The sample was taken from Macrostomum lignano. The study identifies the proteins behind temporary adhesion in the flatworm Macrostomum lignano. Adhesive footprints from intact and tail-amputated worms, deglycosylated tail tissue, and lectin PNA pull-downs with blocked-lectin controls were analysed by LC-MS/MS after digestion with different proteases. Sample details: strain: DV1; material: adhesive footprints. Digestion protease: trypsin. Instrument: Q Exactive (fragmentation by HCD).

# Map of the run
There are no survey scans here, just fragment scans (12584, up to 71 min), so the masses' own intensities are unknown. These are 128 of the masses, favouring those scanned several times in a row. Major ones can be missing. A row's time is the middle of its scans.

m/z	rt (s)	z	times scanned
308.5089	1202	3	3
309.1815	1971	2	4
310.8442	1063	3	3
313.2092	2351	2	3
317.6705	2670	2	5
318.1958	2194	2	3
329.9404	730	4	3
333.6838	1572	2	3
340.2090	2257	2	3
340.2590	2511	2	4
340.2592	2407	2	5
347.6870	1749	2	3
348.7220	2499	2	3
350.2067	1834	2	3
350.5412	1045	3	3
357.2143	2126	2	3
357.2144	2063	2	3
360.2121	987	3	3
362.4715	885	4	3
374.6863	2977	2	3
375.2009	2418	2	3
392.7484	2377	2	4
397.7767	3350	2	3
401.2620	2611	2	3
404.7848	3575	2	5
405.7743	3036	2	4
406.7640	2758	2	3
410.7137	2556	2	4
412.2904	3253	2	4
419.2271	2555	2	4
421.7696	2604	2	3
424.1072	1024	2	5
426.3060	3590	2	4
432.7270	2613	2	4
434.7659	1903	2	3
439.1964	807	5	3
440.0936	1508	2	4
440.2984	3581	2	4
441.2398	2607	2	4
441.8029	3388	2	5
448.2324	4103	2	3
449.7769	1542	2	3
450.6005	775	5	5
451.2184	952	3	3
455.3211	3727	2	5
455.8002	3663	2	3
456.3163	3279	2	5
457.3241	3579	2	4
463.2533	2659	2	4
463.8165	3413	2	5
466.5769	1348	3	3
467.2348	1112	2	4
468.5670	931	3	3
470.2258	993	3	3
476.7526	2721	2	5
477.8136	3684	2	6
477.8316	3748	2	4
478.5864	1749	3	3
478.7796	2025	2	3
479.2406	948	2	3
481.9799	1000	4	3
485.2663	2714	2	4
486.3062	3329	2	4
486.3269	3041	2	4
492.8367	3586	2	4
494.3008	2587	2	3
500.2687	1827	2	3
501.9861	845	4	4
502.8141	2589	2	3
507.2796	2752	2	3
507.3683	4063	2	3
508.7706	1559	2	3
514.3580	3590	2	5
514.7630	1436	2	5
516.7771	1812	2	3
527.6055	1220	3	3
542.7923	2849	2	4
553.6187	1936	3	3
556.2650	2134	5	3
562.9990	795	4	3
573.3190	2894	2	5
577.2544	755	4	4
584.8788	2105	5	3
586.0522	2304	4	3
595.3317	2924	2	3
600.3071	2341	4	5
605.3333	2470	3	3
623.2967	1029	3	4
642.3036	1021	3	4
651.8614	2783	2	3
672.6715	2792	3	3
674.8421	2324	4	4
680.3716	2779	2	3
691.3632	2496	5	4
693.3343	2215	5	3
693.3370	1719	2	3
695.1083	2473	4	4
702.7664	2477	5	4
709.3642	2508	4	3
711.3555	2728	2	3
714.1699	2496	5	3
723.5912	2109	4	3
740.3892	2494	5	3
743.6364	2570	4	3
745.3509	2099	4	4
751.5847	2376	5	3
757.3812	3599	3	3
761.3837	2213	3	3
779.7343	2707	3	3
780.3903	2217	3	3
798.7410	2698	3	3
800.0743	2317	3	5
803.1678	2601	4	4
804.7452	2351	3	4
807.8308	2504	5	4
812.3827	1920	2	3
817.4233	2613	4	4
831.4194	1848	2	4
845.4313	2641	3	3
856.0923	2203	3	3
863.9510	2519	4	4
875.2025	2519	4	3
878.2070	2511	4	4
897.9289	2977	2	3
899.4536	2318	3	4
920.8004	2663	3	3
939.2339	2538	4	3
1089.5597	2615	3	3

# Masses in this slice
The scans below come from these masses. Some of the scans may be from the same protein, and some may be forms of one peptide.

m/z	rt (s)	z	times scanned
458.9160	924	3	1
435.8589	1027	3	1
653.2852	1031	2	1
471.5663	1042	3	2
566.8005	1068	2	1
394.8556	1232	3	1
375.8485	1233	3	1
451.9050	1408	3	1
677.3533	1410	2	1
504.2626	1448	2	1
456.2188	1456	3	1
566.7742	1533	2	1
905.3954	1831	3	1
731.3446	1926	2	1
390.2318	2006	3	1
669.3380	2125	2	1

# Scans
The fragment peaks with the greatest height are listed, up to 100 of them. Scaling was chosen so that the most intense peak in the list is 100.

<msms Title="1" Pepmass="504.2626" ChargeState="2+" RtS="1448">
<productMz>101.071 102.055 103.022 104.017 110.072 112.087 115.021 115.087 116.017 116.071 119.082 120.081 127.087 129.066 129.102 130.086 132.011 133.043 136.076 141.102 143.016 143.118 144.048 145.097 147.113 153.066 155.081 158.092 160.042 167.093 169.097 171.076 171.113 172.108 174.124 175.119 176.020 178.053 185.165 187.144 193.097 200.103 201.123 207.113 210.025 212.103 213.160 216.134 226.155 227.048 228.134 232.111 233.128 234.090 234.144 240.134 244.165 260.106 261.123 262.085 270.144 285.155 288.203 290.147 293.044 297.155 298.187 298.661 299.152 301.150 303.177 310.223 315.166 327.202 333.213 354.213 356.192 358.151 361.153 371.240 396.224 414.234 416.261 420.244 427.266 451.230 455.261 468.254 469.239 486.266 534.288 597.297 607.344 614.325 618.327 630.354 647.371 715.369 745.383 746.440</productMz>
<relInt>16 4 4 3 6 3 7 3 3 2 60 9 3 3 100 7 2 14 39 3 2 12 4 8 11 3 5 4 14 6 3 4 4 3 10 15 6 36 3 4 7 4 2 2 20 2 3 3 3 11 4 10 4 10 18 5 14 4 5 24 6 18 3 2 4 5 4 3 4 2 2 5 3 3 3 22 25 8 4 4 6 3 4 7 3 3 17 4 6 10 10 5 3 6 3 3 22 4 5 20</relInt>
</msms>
Labelled peaks: 147.113 y1 +K, 234.144 y2 +S, 333.213 y3 +V, 420.244 y4 +S, 534.288 y5 +N, 647.371 y6 +L, 746.440 y7 +V, 262.085 b2 +TC[Carbamidomethyl], 361.153 b3 +V, 129.102 y1-H2O, 130.086 y1-NH3, 216.134 y2-H2O, 234.090 a2, 133.043 immonium C(cam)
Proposed peptide: TC[Carbamidomethyl]VLNSVSK 0.99
Probable co-eluting peptide: TC[Carbamidomethyl]DDVLAGR [z=2] - 175.119 y1, 303.177 y3, 416.261 y4, 630.354 y6, 745.383 y7

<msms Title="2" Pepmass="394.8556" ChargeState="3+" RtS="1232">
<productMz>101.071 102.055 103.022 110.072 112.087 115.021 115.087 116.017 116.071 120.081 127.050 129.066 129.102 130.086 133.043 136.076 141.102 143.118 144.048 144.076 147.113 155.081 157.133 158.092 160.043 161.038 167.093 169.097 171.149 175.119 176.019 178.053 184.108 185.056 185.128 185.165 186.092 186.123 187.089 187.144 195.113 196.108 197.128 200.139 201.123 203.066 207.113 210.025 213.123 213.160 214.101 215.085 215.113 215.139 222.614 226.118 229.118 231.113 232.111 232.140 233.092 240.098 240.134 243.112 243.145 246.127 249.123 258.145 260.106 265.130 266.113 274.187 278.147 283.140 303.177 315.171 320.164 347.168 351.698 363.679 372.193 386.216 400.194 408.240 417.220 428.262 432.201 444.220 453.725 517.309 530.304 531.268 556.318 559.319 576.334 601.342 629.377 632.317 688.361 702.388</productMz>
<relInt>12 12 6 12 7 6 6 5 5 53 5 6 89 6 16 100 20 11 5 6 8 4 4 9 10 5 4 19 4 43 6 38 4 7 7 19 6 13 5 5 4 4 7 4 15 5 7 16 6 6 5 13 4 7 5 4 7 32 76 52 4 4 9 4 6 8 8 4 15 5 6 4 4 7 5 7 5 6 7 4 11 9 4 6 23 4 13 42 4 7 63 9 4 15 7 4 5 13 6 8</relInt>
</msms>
Labelled peaks: 175.119 y1 +R, 232.140 y2 +G, 347.168 y3 +D, 444.220 y4 +P, 222.614 y4^2, 315.171 y5^2 +K[Carbamidomethyl], 372.193 y6^2 +N, 453.725 y7^2 +Y, 158.092 y1-NH3, 215.113 y2-NH3, 214.101 y4-NH3^2, 363.679 y6-NH3^2, 102.055 a1, 249.123 a2, 112.087 immonium R-NH3, 120.081 immonium F, 136.076 immonium Y
Proposed peptide: EFYNK[Carbamidomethyl]PDGR 0.90

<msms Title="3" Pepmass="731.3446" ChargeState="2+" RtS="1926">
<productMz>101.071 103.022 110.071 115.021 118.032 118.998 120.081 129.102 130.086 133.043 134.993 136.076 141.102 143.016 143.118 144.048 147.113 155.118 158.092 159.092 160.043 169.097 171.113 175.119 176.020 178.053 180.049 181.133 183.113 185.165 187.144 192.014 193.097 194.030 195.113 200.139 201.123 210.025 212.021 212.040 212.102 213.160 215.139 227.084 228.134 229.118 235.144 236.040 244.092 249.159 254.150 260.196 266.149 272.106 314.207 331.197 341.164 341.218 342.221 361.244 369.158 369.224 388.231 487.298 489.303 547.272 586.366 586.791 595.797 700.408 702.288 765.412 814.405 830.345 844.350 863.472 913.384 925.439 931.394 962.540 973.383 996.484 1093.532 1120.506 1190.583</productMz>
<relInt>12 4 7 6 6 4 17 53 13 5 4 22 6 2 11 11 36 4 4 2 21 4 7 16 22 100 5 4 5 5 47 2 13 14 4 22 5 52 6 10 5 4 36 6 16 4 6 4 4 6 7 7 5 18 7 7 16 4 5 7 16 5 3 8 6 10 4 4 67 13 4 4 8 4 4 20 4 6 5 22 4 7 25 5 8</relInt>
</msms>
Labelled peaks: 147.113 y1 +K, 260.196 y2 +I, 361.244 y3 +T, 489.303 y4 +Q, 765.412 y6 +FE, 925.439 y7 +C[Carbamidomethyl], 996.484 y8 +A, 1093.532 y9 +P, 547.272 y9^2, 1190.583 y10 +P, 595.797 y10^2, 272.106 b2 +C[Pyro-carbamidomethyl]K, 369.158 b3 +P, 844.350 b7, 973.383 b8 +E, 129.102 y1-H2O, 130.086 y1-NH3, 586.791 y10-H2O^2, 341.164 a3, 266.149 int(PPA), 702.288 int(PPAC[Carbamidomethyl]FE), 101.071 immonium Q, 120.081 immonium F, 133.043 immonium C(cam)
Proposed peptide: C[Pyro-carbamidomethyl]KPPAC[Carbamidomethyl]FEQTIK 0.75

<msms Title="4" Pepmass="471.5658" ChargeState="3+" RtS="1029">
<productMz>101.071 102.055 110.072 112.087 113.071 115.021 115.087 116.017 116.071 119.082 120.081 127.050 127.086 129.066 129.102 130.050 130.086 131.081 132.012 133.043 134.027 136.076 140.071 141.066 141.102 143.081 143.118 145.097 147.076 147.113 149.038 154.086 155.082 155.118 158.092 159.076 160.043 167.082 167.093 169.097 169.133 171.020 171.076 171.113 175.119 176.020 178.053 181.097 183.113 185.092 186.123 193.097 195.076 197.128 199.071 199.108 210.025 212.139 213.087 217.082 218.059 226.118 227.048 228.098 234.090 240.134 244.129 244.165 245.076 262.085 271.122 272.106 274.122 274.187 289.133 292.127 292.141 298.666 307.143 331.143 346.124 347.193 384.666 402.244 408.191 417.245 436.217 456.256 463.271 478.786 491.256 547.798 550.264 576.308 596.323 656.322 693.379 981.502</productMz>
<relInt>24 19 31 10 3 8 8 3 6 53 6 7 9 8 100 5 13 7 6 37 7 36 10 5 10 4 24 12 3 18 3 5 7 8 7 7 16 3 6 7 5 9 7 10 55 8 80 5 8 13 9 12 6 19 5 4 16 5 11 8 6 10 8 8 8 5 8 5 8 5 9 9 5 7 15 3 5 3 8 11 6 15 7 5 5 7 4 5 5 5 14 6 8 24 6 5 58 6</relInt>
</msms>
Labelled peaks: 175.119 y1 +R, 274.187 y2 +V, 402.244 y3 +Q, 596.323 y4 +H[Carbamidomethyl], 298.666 y4^2, 693.379 y5 +P, 347.193 y5^2, 981.502 y7 +C[Carbamidomethyl]K, 491.256 y7^2, 547.798 y8^2 +L, 576.308 y9^2 +G, 656.322 y10^2 +C[Carbamidomethyl], 262.085 b2 +TC[Carbamidomethyl], 158.092 y1-NH3, 234.090 a2, 331.143 int(C[Carbamidomethyl]GL), 101.071 immonium Q, 110.072 immonium H, 112.087 immonium R-NH3, 133.043 immonium C(cam)
Proposed peptide: TC[Carbamidomethyl]GLC[Carbamidomethyl]KPH[Carbamidomethyl]QVR 0.90

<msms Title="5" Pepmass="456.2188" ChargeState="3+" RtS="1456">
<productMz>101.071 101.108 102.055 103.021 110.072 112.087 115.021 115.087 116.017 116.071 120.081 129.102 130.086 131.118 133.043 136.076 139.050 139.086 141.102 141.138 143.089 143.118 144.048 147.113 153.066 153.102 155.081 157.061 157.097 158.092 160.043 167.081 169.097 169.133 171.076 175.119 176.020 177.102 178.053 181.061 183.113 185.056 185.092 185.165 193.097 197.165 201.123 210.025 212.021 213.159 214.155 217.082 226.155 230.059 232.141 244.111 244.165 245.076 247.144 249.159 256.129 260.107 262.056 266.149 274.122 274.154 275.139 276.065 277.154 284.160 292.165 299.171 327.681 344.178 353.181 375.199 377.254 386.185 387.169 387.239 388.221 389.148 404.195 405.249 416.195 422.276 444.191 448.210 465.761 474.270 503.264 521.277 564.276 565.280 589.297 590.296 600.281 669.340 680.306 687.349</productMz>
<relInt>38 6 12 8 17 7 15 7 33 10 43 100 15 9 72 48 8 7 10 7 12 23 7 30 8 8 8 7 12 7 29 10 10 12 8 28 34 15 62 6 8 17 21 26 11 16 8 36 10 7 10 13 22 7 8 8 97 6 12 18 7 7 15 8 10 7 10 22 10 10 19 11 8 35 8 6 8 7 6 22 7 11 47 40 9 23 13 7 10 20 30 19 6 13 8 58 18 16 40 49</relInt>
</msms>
Labelled peaks: 147.113 y1 +K, 244.165 y2 +P, 404.195 y3 +C[Carbamidomethyl], 503.264 y4 +V, 590.296 y5 +S, 687.349 y6 +P, 344.178 y6^2, 292.165 b2 +KY, 405.249 b3 +L, 565.280 b4 +C[Carbamidomethyl], 680.306 b5 +D, 129.102 y1-H2O, 130.086 y1-NH3, 226.155 y2-H2O, 386.185 y3-H2O, 387.169 y3-NH3, 669.340 y6-H2O, 274.154 b2-H2O, 275.139 b2-NH3, 387.239 b3-H2O, 388.221 b3-NH3, 101.108 a1, 377.254 a3, 266.149 int(PSV-H2O), 284.160 int(PSV), 389.148 int(LC[Carbamidomethyl]D), 444.191 int(PSVC[Carbamidomethyl]), 133.043 immonium C(cam), 136.076 immonium Y
Proposed peptide: KYLC[Carbamidomethyl]DPSVC[Carbamidomethyl]PK 0.99

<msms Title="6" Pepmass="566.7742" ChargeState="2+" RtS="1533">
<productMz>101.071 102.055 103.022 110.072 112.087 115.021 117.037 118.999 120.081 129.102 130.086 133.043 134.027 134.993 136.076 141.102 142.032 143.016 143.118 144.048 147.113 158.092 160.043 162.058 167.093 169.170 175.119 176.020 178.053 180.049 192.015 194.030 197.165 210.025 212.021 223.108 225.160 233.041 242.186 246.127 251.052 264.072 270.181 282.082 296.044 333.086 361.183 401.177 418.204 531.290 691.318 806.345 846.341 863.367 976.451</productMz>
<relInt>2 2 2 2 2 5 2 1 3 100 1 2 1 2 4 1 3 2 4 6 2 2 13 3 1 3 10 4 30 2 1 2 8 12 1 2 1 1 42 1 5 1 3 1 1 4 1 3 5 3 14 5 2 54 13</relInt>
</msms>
Labelled peaks: 175.119 y1 +R, 361.183 y3 +GE, 418.204 y4 +G, 531.290 y5 +I, 691.318 y6 +C[Carbamidomethyl], 806.345 y7 +D, 863.367 y8 +G, 976.451 y9 +I, 270.181 b2 +[Carbamidomethyl]-VI, 158.092 y1-NH3, 401.177 y4-NH3, 846.341 y8-NH3, 129.102 a1, 242.186 a2, 333.086 int(GDC[Carbamidomethyl]), 102.055 immonium E, 112.087 immonium R-NH3, 133.043 immonium C(cam)
Proposed peptide: [Carbamidomethyl]-VIGDC[Carbamidomethyl]IGGER 0.85

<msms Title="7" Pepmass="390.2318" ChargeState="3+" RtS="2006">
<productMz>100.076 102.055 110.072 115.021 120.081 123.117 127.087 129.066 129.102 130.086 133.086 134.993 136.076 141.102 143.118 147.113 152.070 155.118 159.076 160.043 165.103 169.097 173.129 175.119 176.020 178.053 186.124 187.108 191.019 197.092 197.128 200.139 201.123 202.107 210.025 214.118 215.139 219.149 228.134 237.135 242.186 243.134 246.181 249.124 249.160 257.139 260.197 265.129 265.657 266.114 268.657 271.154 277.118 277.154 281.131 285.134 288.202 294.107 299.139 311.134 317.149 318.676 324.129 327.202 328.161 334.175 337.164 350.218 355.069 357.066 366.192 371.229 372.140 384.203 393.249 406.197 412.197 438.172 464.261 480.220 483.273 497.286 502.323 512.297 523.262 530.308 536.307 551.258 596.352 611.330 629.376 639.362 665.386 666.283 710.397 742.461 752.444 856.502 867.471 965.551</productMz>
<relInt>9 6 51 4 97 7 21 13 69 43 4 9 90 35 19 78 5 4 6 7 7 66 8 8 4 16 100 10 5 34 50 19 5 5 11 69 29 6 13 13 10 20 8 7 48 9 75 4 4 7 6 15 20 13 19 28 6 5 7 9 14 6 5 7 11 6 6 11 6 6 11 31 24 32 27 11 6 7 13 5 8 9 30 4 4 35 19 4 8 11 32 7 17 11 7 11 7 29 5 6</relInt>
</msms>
Labelled peaks: 147.113 y1 +K, 246.181 y2 +V, 393.249 y3 +F, 197.128 y3^2, 530.308 y4 +H, 265.657 y4^2, 629.376 y5 +V, 742.461 y6 +I, 856.502 y7 +N, 214.118 b2 +VN, 129.102 y1-H2O, 130.086 y1-NH3, 512.297 y4-H2O, 197.092 b2-NH3, 186.124 a2, 327.202 int(VNI), 328.161 int(NVN), 350.218 int(IVH), 384.203 int(VHF), 464.261 int(NIVH), 483.273 int(VHFV), 497.286 int(IVHF), 110.072 immonium H, 120.081 immonium F
Proposed peptide: VNVNIVHFVK 0.99

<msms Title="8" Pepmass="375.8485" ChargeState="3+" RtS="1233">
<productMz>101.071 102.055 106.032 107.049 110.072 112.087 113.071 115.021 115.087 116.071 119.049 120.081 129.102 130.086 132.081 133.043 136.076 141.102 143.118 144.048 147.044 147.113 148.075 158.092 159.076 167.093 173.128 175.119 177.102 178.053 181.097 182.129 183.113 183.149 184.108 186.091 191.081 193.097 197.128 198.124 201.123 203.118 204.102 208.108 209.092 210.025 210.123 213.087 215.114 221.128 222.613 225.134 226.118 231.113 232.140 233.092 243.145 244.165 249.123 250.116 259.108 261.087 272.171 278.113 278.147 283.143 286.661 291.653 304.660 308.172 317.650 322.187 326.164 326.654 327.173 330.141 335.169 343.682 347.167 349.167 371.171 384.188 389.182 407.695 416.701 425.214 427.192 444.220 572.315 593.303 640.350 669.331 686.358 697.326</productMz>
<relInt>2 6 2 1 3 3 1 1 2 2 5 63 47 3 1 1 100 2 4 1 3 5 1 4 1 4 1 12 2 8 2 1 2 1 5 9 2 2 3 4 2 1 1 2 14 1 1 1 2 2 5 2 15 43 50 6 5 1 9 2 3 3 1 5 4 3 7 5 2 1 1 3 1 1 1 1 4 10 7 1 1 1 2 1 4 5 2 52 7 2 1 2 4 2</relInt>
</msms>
Relative to scan 2, the neutral mass is about 57.02 Da lighter. Shared peaks include scan 2's y1, y2, y3, y4 and y4^2. Moved by the same mass, divided by the ion's charge: that scan's y5^2 to 286.661, y6^2 to 343.682, y7^2 to 425.214.
Labelled peaks: 175.119 y1 +R, 232.140 y2 +G, 347.167 y3 +D, 444.220 y4 +P, 222.613 y4^2, 572.315 y5 +K, 286.661 y5^2, 686.358 y6 +N, 343.682 y6^2, 425.214 y7^2 +Y, 158.092 y1-NH3, 215.114 y2-NH3, 330.141 y3-NH3, 427.192 y4-NH3, 278.147 y5-NH3^2, 669.331 y6-NH3, 335.169 y6-NH3^2, 416.701 y7-NH3^2, 259.108 b2-H2O, 102.055 a1, 249.123 a2, 213.087 int(PD), 243.145 int(NK), 250.116 int(YN-CO), 278.113 int(YN), 112.087 immonium R-NH3, 120.081 immonium F, 136.076 immonium Y
Proposed peptide: EFYNKPDGR 0.99

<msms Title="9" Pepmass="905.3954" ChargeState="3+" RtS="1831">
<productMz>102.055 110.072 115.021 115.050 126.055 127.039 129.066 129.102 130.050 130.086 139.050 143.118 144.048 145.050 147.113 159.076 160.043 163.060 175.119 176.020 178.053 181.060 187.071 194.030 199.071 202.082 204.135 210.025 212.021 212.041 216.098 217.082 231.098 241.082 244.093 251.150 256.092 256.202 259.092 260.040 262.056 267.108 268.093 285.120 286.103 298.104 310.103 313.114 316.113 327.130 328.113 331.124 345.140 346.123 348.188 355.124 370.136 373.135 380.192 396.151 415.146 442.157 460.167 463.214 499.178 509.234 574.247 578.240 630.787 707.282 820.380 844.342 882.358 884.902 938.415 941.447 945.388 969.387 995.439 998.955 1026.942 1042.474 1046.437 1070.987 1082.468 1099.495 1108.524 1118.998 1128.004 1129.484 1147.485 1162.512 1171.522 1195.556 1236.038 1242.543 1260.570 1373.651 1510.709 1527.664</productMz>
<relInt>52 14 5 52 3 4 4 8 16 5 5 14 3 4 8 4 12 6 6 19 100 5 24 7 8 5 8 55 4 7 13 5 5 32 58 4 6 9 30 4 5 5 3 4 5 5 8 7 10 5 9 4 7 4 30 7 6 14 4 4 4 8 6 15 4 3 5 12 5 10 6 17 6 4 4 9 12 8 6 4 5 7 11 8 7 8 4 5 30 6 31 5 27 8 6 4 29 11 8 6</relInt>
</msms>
Labelled peaks: 147.113 y1 +K, 204.135 y2 +G, 348.188 y4 +GS, 463.214 y5 +D, 578.240 y6 +D, 707.282 y7 +E, 844.342 y8 +H, 945.388 y9 +T, 1046.437 y10 +T, 1147.485 y11 +T, 574.247 y11^2, 1260.570 y12 +I, 630.787 y12^2, 1373.651 y13 +I, 1510.709 y14 +H, 820.380 y15^2 +E, 884.902 y16^2 +E, 941.447 y17^2 +L, 998.955 y18^2 +D, 1042.474 y19^2 +S, 1070.987 y20^2 +G, 1099.495 y21^2 +G, 1128.004 y22^2 +G, 1171.522 y23^2 +S, 1236.038 y24^2 +E, 115.050 b2 +GG, 244.093 b3 +E, 373.135 b4 +E, 460.167 b5 +S, 129.102 y1-H2O, 130.086 y1-NH3, 345.140 y7-H2O^2, 1129.484 y11-H2O, 1118.998 y22-H2O^2, 1162.512 y23-H2O^2, 355.124 b4-H2O, 442.157 b5-H2O, 499.178 b6-H2O, 995.439 b20-H2O^2, 216.098 a3, 159.076 int(GE-CO), 187.071 int(GE), 199.071 int(ES-H2O), 202.082 int(SGG), 217.082 int(ES), 231.098 int(EE-CO), 241.082 int(EE-H2O), 251.150 int(HI), 259.092 int(EE), 267.108 int(EH), 298.104 int(GEE-H2O), 316.113 int(GEE), 328.113 int(EES-H2O), 331.124 int(ESGG), 346.123 int(EES), 380.192 int(EHI), 396.151 int(EEH), 509.234 int(LEEH), 102.055 immonium E, 110.072 immonium H
Proposed peptide: GGEESGGGSDLEEHIITTTHEDDGSGK 0.99

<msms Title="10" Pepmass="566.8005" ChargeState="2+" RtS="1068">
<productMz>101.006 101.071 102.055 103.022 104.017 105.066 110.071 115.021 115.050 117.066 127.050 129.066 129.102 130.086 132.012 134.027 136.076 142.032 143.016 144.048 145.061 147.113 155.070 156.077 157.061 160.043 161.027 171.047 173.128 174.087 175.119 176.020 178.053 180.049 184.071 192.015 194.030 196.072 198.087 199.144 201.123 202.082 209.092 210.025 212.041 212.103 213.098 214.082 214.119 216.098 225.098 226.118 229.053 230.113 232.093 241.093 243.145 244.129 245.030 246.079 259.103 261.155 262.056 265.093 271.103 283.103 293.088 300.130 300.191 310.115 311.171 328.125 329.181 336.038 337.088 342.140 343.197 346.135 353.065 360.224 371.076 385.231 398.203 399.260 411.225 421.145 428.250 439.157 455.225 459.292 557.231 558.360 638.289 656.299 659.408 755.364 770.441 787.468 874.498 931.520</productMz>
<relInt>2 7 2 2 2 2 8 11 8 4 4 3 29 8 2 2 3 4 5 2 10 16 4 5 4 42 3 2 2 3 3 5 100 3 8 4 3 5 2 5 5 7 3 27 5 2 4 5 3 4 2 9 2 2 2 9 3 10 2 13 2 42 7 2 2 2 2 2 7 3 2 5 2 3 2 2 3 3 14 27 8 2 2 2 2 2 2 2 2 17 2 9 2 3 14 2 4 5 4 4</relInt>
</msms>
Labelled peaks: 147.113 y1 +K, 261.155 y2 +N, 360.224 y3 +V, 459.292 y4 +V, 558.360 y5 +V, 659.408 y6 +T, 787.468 y7 +Q, 874.498 y8 +S, 931.520 y9 +G, 115.050 b2 +GG, 202.082 b3 +S, 259.103 b4 +G, 346.135 b5 +S, 129.102 y1-H2O, 130.086 y1-NH3, 243.145 y2-H2O, 244.129 y2-NH3, 343.197 y3-NH3, 770.441 y7-NH3, 385.231 y7-H2O^2, 184.071 b3-H2O, 241.093 b4-H2O, 328.125 b5-H2O, 557.231 b7-H2O, 656.299 b8-H2O, 755.364 b9-H2O, 174.087 a3, 214.082 int(SGS-H2O), 232.093 int(SGS), 300.191 int(TVV), 311.171 int(QTV-H2O), 329.181 int(QTV), 399.260 int(TVVV), 428.250 int(QTVV), 101.071 immonium Q
Proposed peptide: GGSGSQTVVVNK 0.99

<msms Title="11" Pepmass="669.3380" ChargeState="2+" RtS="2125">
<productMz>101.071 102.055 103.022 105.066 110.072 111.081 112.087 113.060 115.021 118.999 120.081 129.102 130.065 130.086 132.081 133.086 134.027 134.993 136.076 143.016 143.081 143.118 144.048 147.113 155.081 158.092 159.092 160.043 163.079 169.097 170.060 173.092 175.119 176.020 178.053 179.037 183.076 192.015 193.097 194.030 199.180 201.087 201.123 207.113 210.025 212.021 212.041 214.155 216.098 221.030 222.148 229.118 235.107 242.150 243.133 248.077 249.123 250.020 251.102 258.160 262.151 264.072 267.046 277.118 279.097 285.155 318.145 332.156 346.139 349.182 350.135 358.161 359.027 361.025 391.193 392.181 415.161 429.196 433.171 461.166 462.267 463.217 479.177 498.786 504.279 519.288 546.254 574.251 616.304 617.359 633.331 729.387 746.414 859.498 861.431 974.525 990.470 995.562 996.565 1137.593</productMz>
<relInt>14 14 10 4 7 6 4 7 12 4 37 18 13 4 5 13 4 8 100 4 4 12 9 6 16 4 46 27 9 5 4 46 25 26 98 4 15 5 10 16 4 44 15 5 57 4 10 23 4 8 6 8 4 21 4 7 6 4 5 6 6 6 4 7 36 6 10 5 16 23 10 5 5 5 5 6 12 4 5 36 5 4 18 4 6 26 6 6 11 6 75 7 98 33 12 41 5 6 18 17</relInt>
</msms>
Labelled peaks: 175.119 y1 +R, 262.151 y2 +S, 349.182 y3 +S, 462.267 y4 +I, 519.288 y5 +G, 633.331 y6 +N, 746.414 y7 +I, 859.498 y8 +I, 974.525 y9 +D, 1137.593 y10 +Y, 201.087 b2 +EA, 479.177 b4 +YD, 158.092 y1-NH3, 332.156 y3-NH3, 616.304 y6-NH3, 729.387 y7-NH3, 183.076 b2-H2O, 346.139 b3-H2O, 461.166 b4-H2O, 574.251 b5-H2O, 102.055 a1, 173.092 a2, 201.123 int(IS), 207.113 int(AY-CO), 229.118 int(DI), 235.107 int(AY), 251.102 int(YD-CO), 279.097 int(YD), 285.155 int(ING), 350.135 int(AYD), 392.181 int(YDI), 463.217 int(AYDI), 112.087 immonium R-NH3, 136.076 immonium Y
Proposed peptide: EAYDIINGISSR 0.99

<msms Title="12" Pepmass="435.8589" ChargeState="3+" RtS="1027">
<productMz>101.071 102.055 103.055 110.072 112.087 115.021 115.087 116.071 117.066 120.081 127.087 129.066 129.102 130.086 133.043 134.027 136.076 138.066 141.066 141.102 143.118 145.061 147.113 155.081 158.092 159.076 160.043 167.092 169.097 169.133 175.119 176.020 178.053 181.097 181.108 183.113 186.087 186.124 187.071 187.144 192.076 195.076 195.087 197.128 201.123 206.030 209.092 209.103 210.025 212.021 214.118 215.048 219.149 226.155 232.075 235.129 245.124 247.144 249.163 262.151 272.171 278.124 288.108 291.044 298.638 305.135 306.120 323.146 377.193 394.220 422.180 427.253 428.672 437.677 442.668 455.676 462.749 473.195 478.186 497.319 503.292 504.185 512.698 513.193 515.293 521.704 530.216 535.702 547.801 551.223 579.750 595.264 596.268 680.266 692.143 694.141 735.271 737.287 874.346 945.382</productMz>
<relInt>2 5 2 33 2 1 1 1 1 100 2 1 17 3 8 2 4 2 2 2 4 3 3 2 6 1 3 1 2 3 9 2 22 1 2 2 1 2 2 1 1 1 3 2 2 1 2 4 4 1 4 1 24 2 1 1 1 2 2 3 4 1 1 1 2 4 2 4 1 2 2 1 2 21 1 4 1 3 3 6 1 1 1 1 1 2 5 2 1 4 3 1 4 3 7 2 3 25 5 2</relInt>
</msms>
Labelled peaks: 175.119 y1 +R, 262.151 y2 +S, 422.180 y3 +C[Carbamidomethyl], 551.223 y4 +E, 680.266 y5 +E, 737.287 y6 +G, 874.346 y7 +H, 437.677 y7^2, 945.382 y8 +A, 473.195 y8^2, 530.216 y9^2 +N, 579.750 y10^2 +V, 247.144 b2 +FV, 158.092 y1-NH3, 245.124 y2-NH3, 428.672 y7-H2O^2, 521.704 y9-NH3^2, 219.149 a2, 159.076 int(GE-CO), 167.092 int(HG-CO), 181.108 int(AH-CO), 186.087 int(NA), 186.124 int(VN-CO), 187.071 int(GE), 195.087 int(HG), 209.103 int(AH), 214.118 int(VN), 323.146 int(NAH), 102.055 immonium E, 110.072 immonium H, 112.087 immonium R-NH3, 120.081 immonium F, 133.043 immonium C(cam)
Proposed peptide: FVNAHGEEC[Carbamidomethyl]SR 0.99

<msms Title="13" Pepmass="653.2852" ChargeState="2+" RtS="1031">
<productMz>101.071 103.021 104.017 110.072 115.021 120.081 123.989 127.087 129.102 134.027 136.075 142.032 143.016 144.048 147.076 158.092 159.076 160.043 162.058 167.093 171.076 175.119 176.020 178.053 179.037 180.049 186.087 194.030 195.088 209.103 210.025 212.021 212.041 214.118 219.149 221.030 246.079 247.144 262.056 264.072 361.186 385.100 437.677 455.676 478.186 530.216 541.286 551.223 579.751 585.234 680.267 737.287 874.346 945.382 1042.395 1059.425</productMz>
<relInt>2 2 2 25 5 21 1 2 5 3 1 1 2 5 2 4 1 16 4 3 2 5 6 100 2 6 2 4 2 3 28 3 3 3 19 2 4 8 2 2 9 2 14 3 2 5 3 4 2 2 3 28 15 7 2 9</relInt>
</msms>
Same neutral mass as scan 12, in a different charge state and at about the same time. Shared peaks include scan 12's y4, y5, y6, y7, y7^2, y8, y9^2 and y10^2.
Labelled peaks: 175.119 y1 +R, 551.223 y4 +EC[Carbamidomethyl]S, 680.267 y5 +E, 737.287 y6 +G, 874.346 y7 +H, 437.677 y7^2, 945.382 y8 +A, 1059.425 y9 +N, 530.216 y9^2, 579.751 y10^2 +V, 247.144 b2 +FV, 361.186 b3 +N, 158.092 y1-NH3, 1042.395 y9-NH3, 219.149 a2, 167.093 int(HG-CO), 186.087 int(NA), 195.088 int(HG), 209.103 int(AH), 214.118 int(VN), 110.072 immonium H, 120.081 immonium F
Proposed peptide: FVNAHGEEC[Carbamidomethyl]SR 0.99

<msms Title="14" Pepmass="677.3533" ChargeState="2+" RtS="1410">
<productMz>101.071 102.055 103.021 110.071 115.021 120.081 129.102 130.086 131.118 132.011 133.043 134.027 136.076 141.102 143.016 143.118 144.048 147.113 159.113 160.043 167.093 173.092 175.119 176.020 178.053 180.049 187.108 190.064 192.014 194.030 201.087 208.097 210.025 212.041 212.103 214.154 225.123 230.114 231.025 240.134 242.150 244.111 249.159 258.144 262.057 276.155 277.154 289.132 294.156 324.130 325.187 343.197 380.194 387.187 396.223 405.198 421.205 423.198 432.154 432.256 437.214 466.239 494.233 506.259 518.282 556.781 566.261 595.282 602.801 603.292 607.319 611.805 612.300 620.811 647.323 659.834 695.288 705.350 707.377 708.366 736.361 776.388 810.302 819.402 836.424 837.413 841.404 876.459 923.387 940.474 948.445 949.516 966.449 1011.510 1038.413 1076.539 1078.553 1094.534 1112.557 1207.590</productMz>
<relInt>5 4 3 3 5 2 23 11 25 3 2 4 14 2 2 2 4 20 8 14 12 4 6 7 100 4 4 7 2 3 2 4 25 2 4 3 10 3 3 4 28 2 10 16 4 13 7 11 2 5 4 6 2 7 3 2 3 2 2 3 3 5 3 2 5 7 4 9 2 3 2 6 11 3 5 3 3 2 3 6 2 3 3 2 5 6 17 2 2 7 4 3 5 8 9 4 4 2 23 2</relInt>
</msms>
Labelled peaks: 147.113 y1 +K, 276.155 y2 +E, 405.198 y3 +E, 518.282 y4 +I, 647.323 y5 +E, 841.404 y6 +H[Carbamidomethyl], 421.205 y6^2, 940.474 y7 +V, 1011.510 y8 +A, 506.259 y8^2, 1112.557 y9 +T, 556.781 y9^2, 620.811 y10^2 +Q, 242.150 b2 +IQ, 343.197 b3 +T, 707.377 b6 +AVH[Carbamidomethyl], 836.424 b7 +E, 949.516 b8 +I, 1078.553 b9 +E, 1207.590 b10 +E, 129.102 y1-H2O, 130.086 y1-NH3, 258.144 y2-H2O, 387.187 y3-H2O, 611.805 y10-H2O^2, 612.300 y10-NH3^2, 225.123 b2-NH3, 325.187 b3-H2O, 396.223 b4-H2O, 819.402 b7-NH3, 214.154 a2, 423.198 int(VH[Carbamidomethyl]E), 437.214 int(H[Carbamidomethyl]EI), 466.239 int(TAVH[Carbamidomethyl]), 494.233 int(AVH[Carbamidomethyl]E), 101.071 immonium Q, 102.055 immonium E, 110.071 immonium H
Proposed peptide: IQTAVH[Carbamidomethyl]EIEEK 0.90

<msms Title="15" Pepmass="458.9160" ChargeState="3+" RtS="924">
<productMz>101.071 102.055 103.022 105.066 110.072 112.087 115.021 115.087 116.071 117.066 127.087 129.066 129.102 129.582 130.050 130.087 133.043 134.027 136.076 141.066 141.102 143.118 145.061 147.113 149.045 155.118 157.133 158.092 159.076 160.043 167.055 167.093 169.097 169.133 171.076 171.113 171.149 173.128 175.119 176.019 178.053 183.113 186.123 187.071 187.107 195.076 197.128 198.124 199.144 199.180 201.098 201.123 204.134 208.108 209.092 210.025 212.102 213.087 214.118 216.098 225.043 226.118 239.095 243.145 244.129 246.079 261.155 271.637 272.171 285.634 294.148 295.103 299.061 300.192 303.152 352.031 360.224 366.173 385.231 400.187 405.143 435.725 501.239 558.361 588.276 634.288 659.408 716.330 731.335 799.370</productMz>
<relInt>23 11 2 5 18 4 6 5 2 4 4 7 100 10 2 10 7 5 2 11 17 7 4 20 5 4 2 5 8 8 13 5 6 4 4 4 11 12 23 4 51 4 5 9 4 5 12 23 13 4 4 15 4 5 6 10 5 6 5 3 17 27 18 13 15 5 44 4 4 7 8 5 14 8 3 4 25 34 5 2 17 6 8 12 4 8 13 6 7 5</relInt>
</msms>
Labelled peaks: 147.113 y1 +K, 261.155 y2 +N, 360.224 y3 +V, 558.361 y5 +VV, 659.408 y6 +T, 243.145 b2 +[Carbamidomethyl]-GK, 501.239 b6, 588.276 b7 +S, 716.330 b8 +Q, 129.102 y1-H2O, 130.087 y1-NH3, 244.129 y2-NH3, 385.231 y7-H2O^2, 226.118 b2-NH3, 285.634 b7-H2O^2, 799.370 b9-H2O, 400.187 b9-H2O^2, 272.171 a3, 300.192 int(TVV), 101.071 immonium Q
Proposed peptide: [Carbamidomethyl]-GKGGSGSQTVVVNK 0.45; GK[Carbamidomethyl]GGSGSQTVVVNK 0.05

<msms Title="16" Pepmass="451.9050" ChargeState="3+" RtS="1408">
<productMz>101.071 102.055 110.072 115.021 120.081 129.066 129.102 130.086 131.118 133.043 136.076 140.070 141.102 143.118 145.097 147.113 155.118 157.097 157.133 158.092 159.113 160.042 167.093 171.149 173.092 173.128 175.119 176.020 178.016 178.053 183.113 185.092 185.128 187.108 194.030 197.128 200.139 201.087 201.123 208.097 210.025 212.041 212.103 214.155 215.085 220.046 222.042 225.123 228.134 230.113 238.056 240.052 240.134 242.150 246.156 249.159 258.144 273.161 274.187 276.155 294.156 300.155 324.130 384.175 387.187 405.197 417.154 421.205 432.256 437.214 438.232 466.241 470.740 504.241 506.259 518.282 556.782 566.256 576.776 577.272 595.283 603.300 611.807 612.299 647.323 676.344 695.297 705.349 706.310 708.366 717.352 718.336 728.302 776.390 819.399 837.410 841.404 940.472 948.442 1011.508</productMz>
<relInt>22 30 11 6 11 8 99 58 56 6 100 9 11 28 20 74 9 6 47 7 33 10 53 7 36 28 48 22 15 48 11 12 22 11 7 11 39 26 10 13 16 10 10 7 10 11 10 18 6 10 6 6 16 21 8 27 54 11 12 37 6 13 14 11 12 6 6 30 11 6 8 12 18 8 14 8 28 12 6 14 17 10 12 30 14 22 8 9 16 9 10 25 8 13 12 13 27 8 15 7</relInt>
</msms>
The same neutral mass as scan 14, at another charge and at about the same time. The peaks in common include that scan's y4, y5, y6, y6^2, y7, y8, y8^2 and y9^2.
Labelled peaks: 147.113 y1 +K, 276.155 y2 +E, 405.197 y3 +E, 518.282 y4 +I, 647.323 y5 +E, 841.404 y6 +H[Carbamidomethyl], 421.205 y6^2, 940.472 y7 +V, 470.740 y7^2, 1011.508 y8 +A, 506.259 y8^2, 556.782 y9^2 +T, 242.150 b2 +IQ, 129.102 y1-H2O, 130.086 y1-NH3, 258.144 y2-H2O, 387.187 y3-H2O, 611.807 y10-H2O^2, 612.299 y10-NH3^2, 225.123 b2-NH3, 819.399 b7-NH3, 214.155 a2, 437.214 int(H[Carbamidomethyl]EI), 466.241 int(TAVH[Carbamidomethyl]), 566.256 int(H[Carbamidomethyl]EIE), 101.071 immonium Q, 102.055 immonium E, 110.072 immonium H
Proposed peptide: IQTAVH[Carbamidomethyl]EIEEK 0.90

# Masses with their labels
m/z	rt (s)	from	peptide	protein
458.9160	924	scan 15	[Carbamidomethyl]-GKGGSGSQTVVVNK (only a guess)	GON domain-containing protein (A0A1I8G1P9), if the peptide is right
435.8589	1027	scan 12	FVNAHGEEC[Carbamidomethyl]SR	GON domain-containing protein (A0A1I8G1P9)
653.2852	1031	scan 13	FVNAHGEEC[Carbamidomethyl]SR	GON domain-containing protein (A0A1I8G1P9)
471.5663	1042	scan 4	TC[Carbamidomethyl]GLC[Carbamidomethyl]KPH[Carbamidomethyl]QVR	GON domain-containing protein (A0A1I8G1P9)
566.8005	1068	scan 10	GGSGSQTVVVNK	GON domain-containing protein (A0A1I8G1P9)
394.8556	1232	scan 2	EFYNK[Carbamidomethyl]PDGR	GON domain-containing protein (A0A1I8G1P9)
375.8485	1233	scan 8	EFYNKPDGR	GON domain-containing protein (A0A1I8G1P9)
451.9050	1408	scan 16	IQTAVH[Carbamidomethyl]EIEEK	GON domain-containing protein (A0A1I8G1P9)
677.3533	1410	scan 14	IQTAVH[Carbamidomethyl]EIEEK	GON domain-containing protein (A0A1I8G1P9)
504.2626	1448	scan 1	TC[Carbamidomethyl]VLNSVSK	GON domain-containing protein (A0A1I8G1P9)
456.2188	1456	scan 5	KYLC[Carbamidomethyl]DPSVC[Carbamidomethyl]PK	GON domain-containing protein (A0A1I8G1P9)
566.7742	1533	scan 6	[Carbamidomethyl]-VIGDC[Carbamidomethyl]IGGER	GON domain-containing protein (A0A1I8G1P9)
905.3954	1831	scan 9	GGEESGGGSDLEEHIITTTHEDDGSGK	GON domain-containing protein (A0A1I8G1P9)
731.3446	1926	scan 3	C[Pyro-carbamidomethyl]KPPAC[Carbamidomethyl]FEQTIK (uncertain)	GON domain-containing protein (A0A1I8G1P9), if the peptide is right
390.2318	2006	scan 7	VNVNIVHFVK	GON domain-containing protein (A0A1I8G1P9)
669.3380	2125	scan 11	EAYDIINGISSR	GON domain-containing protein (A0A1I8G1P9)

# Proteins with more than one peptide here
- Scans 1, 2, 4, 5, 6, 7, 8, 9, 10, 11, 12, 13, 14 and 16: 11 peptides of GON domain-containing protein (A0A1I8G1P9). These scans cover residues 3465-3473, 3490-3499, 3535-3543, 3659-3668, 3742-3752, 3783-3793, 3830-3840, 3861-3872, 3922-3932 and 3989-4027 of its 4800 residues. Scans 3 and 15 may belong here too.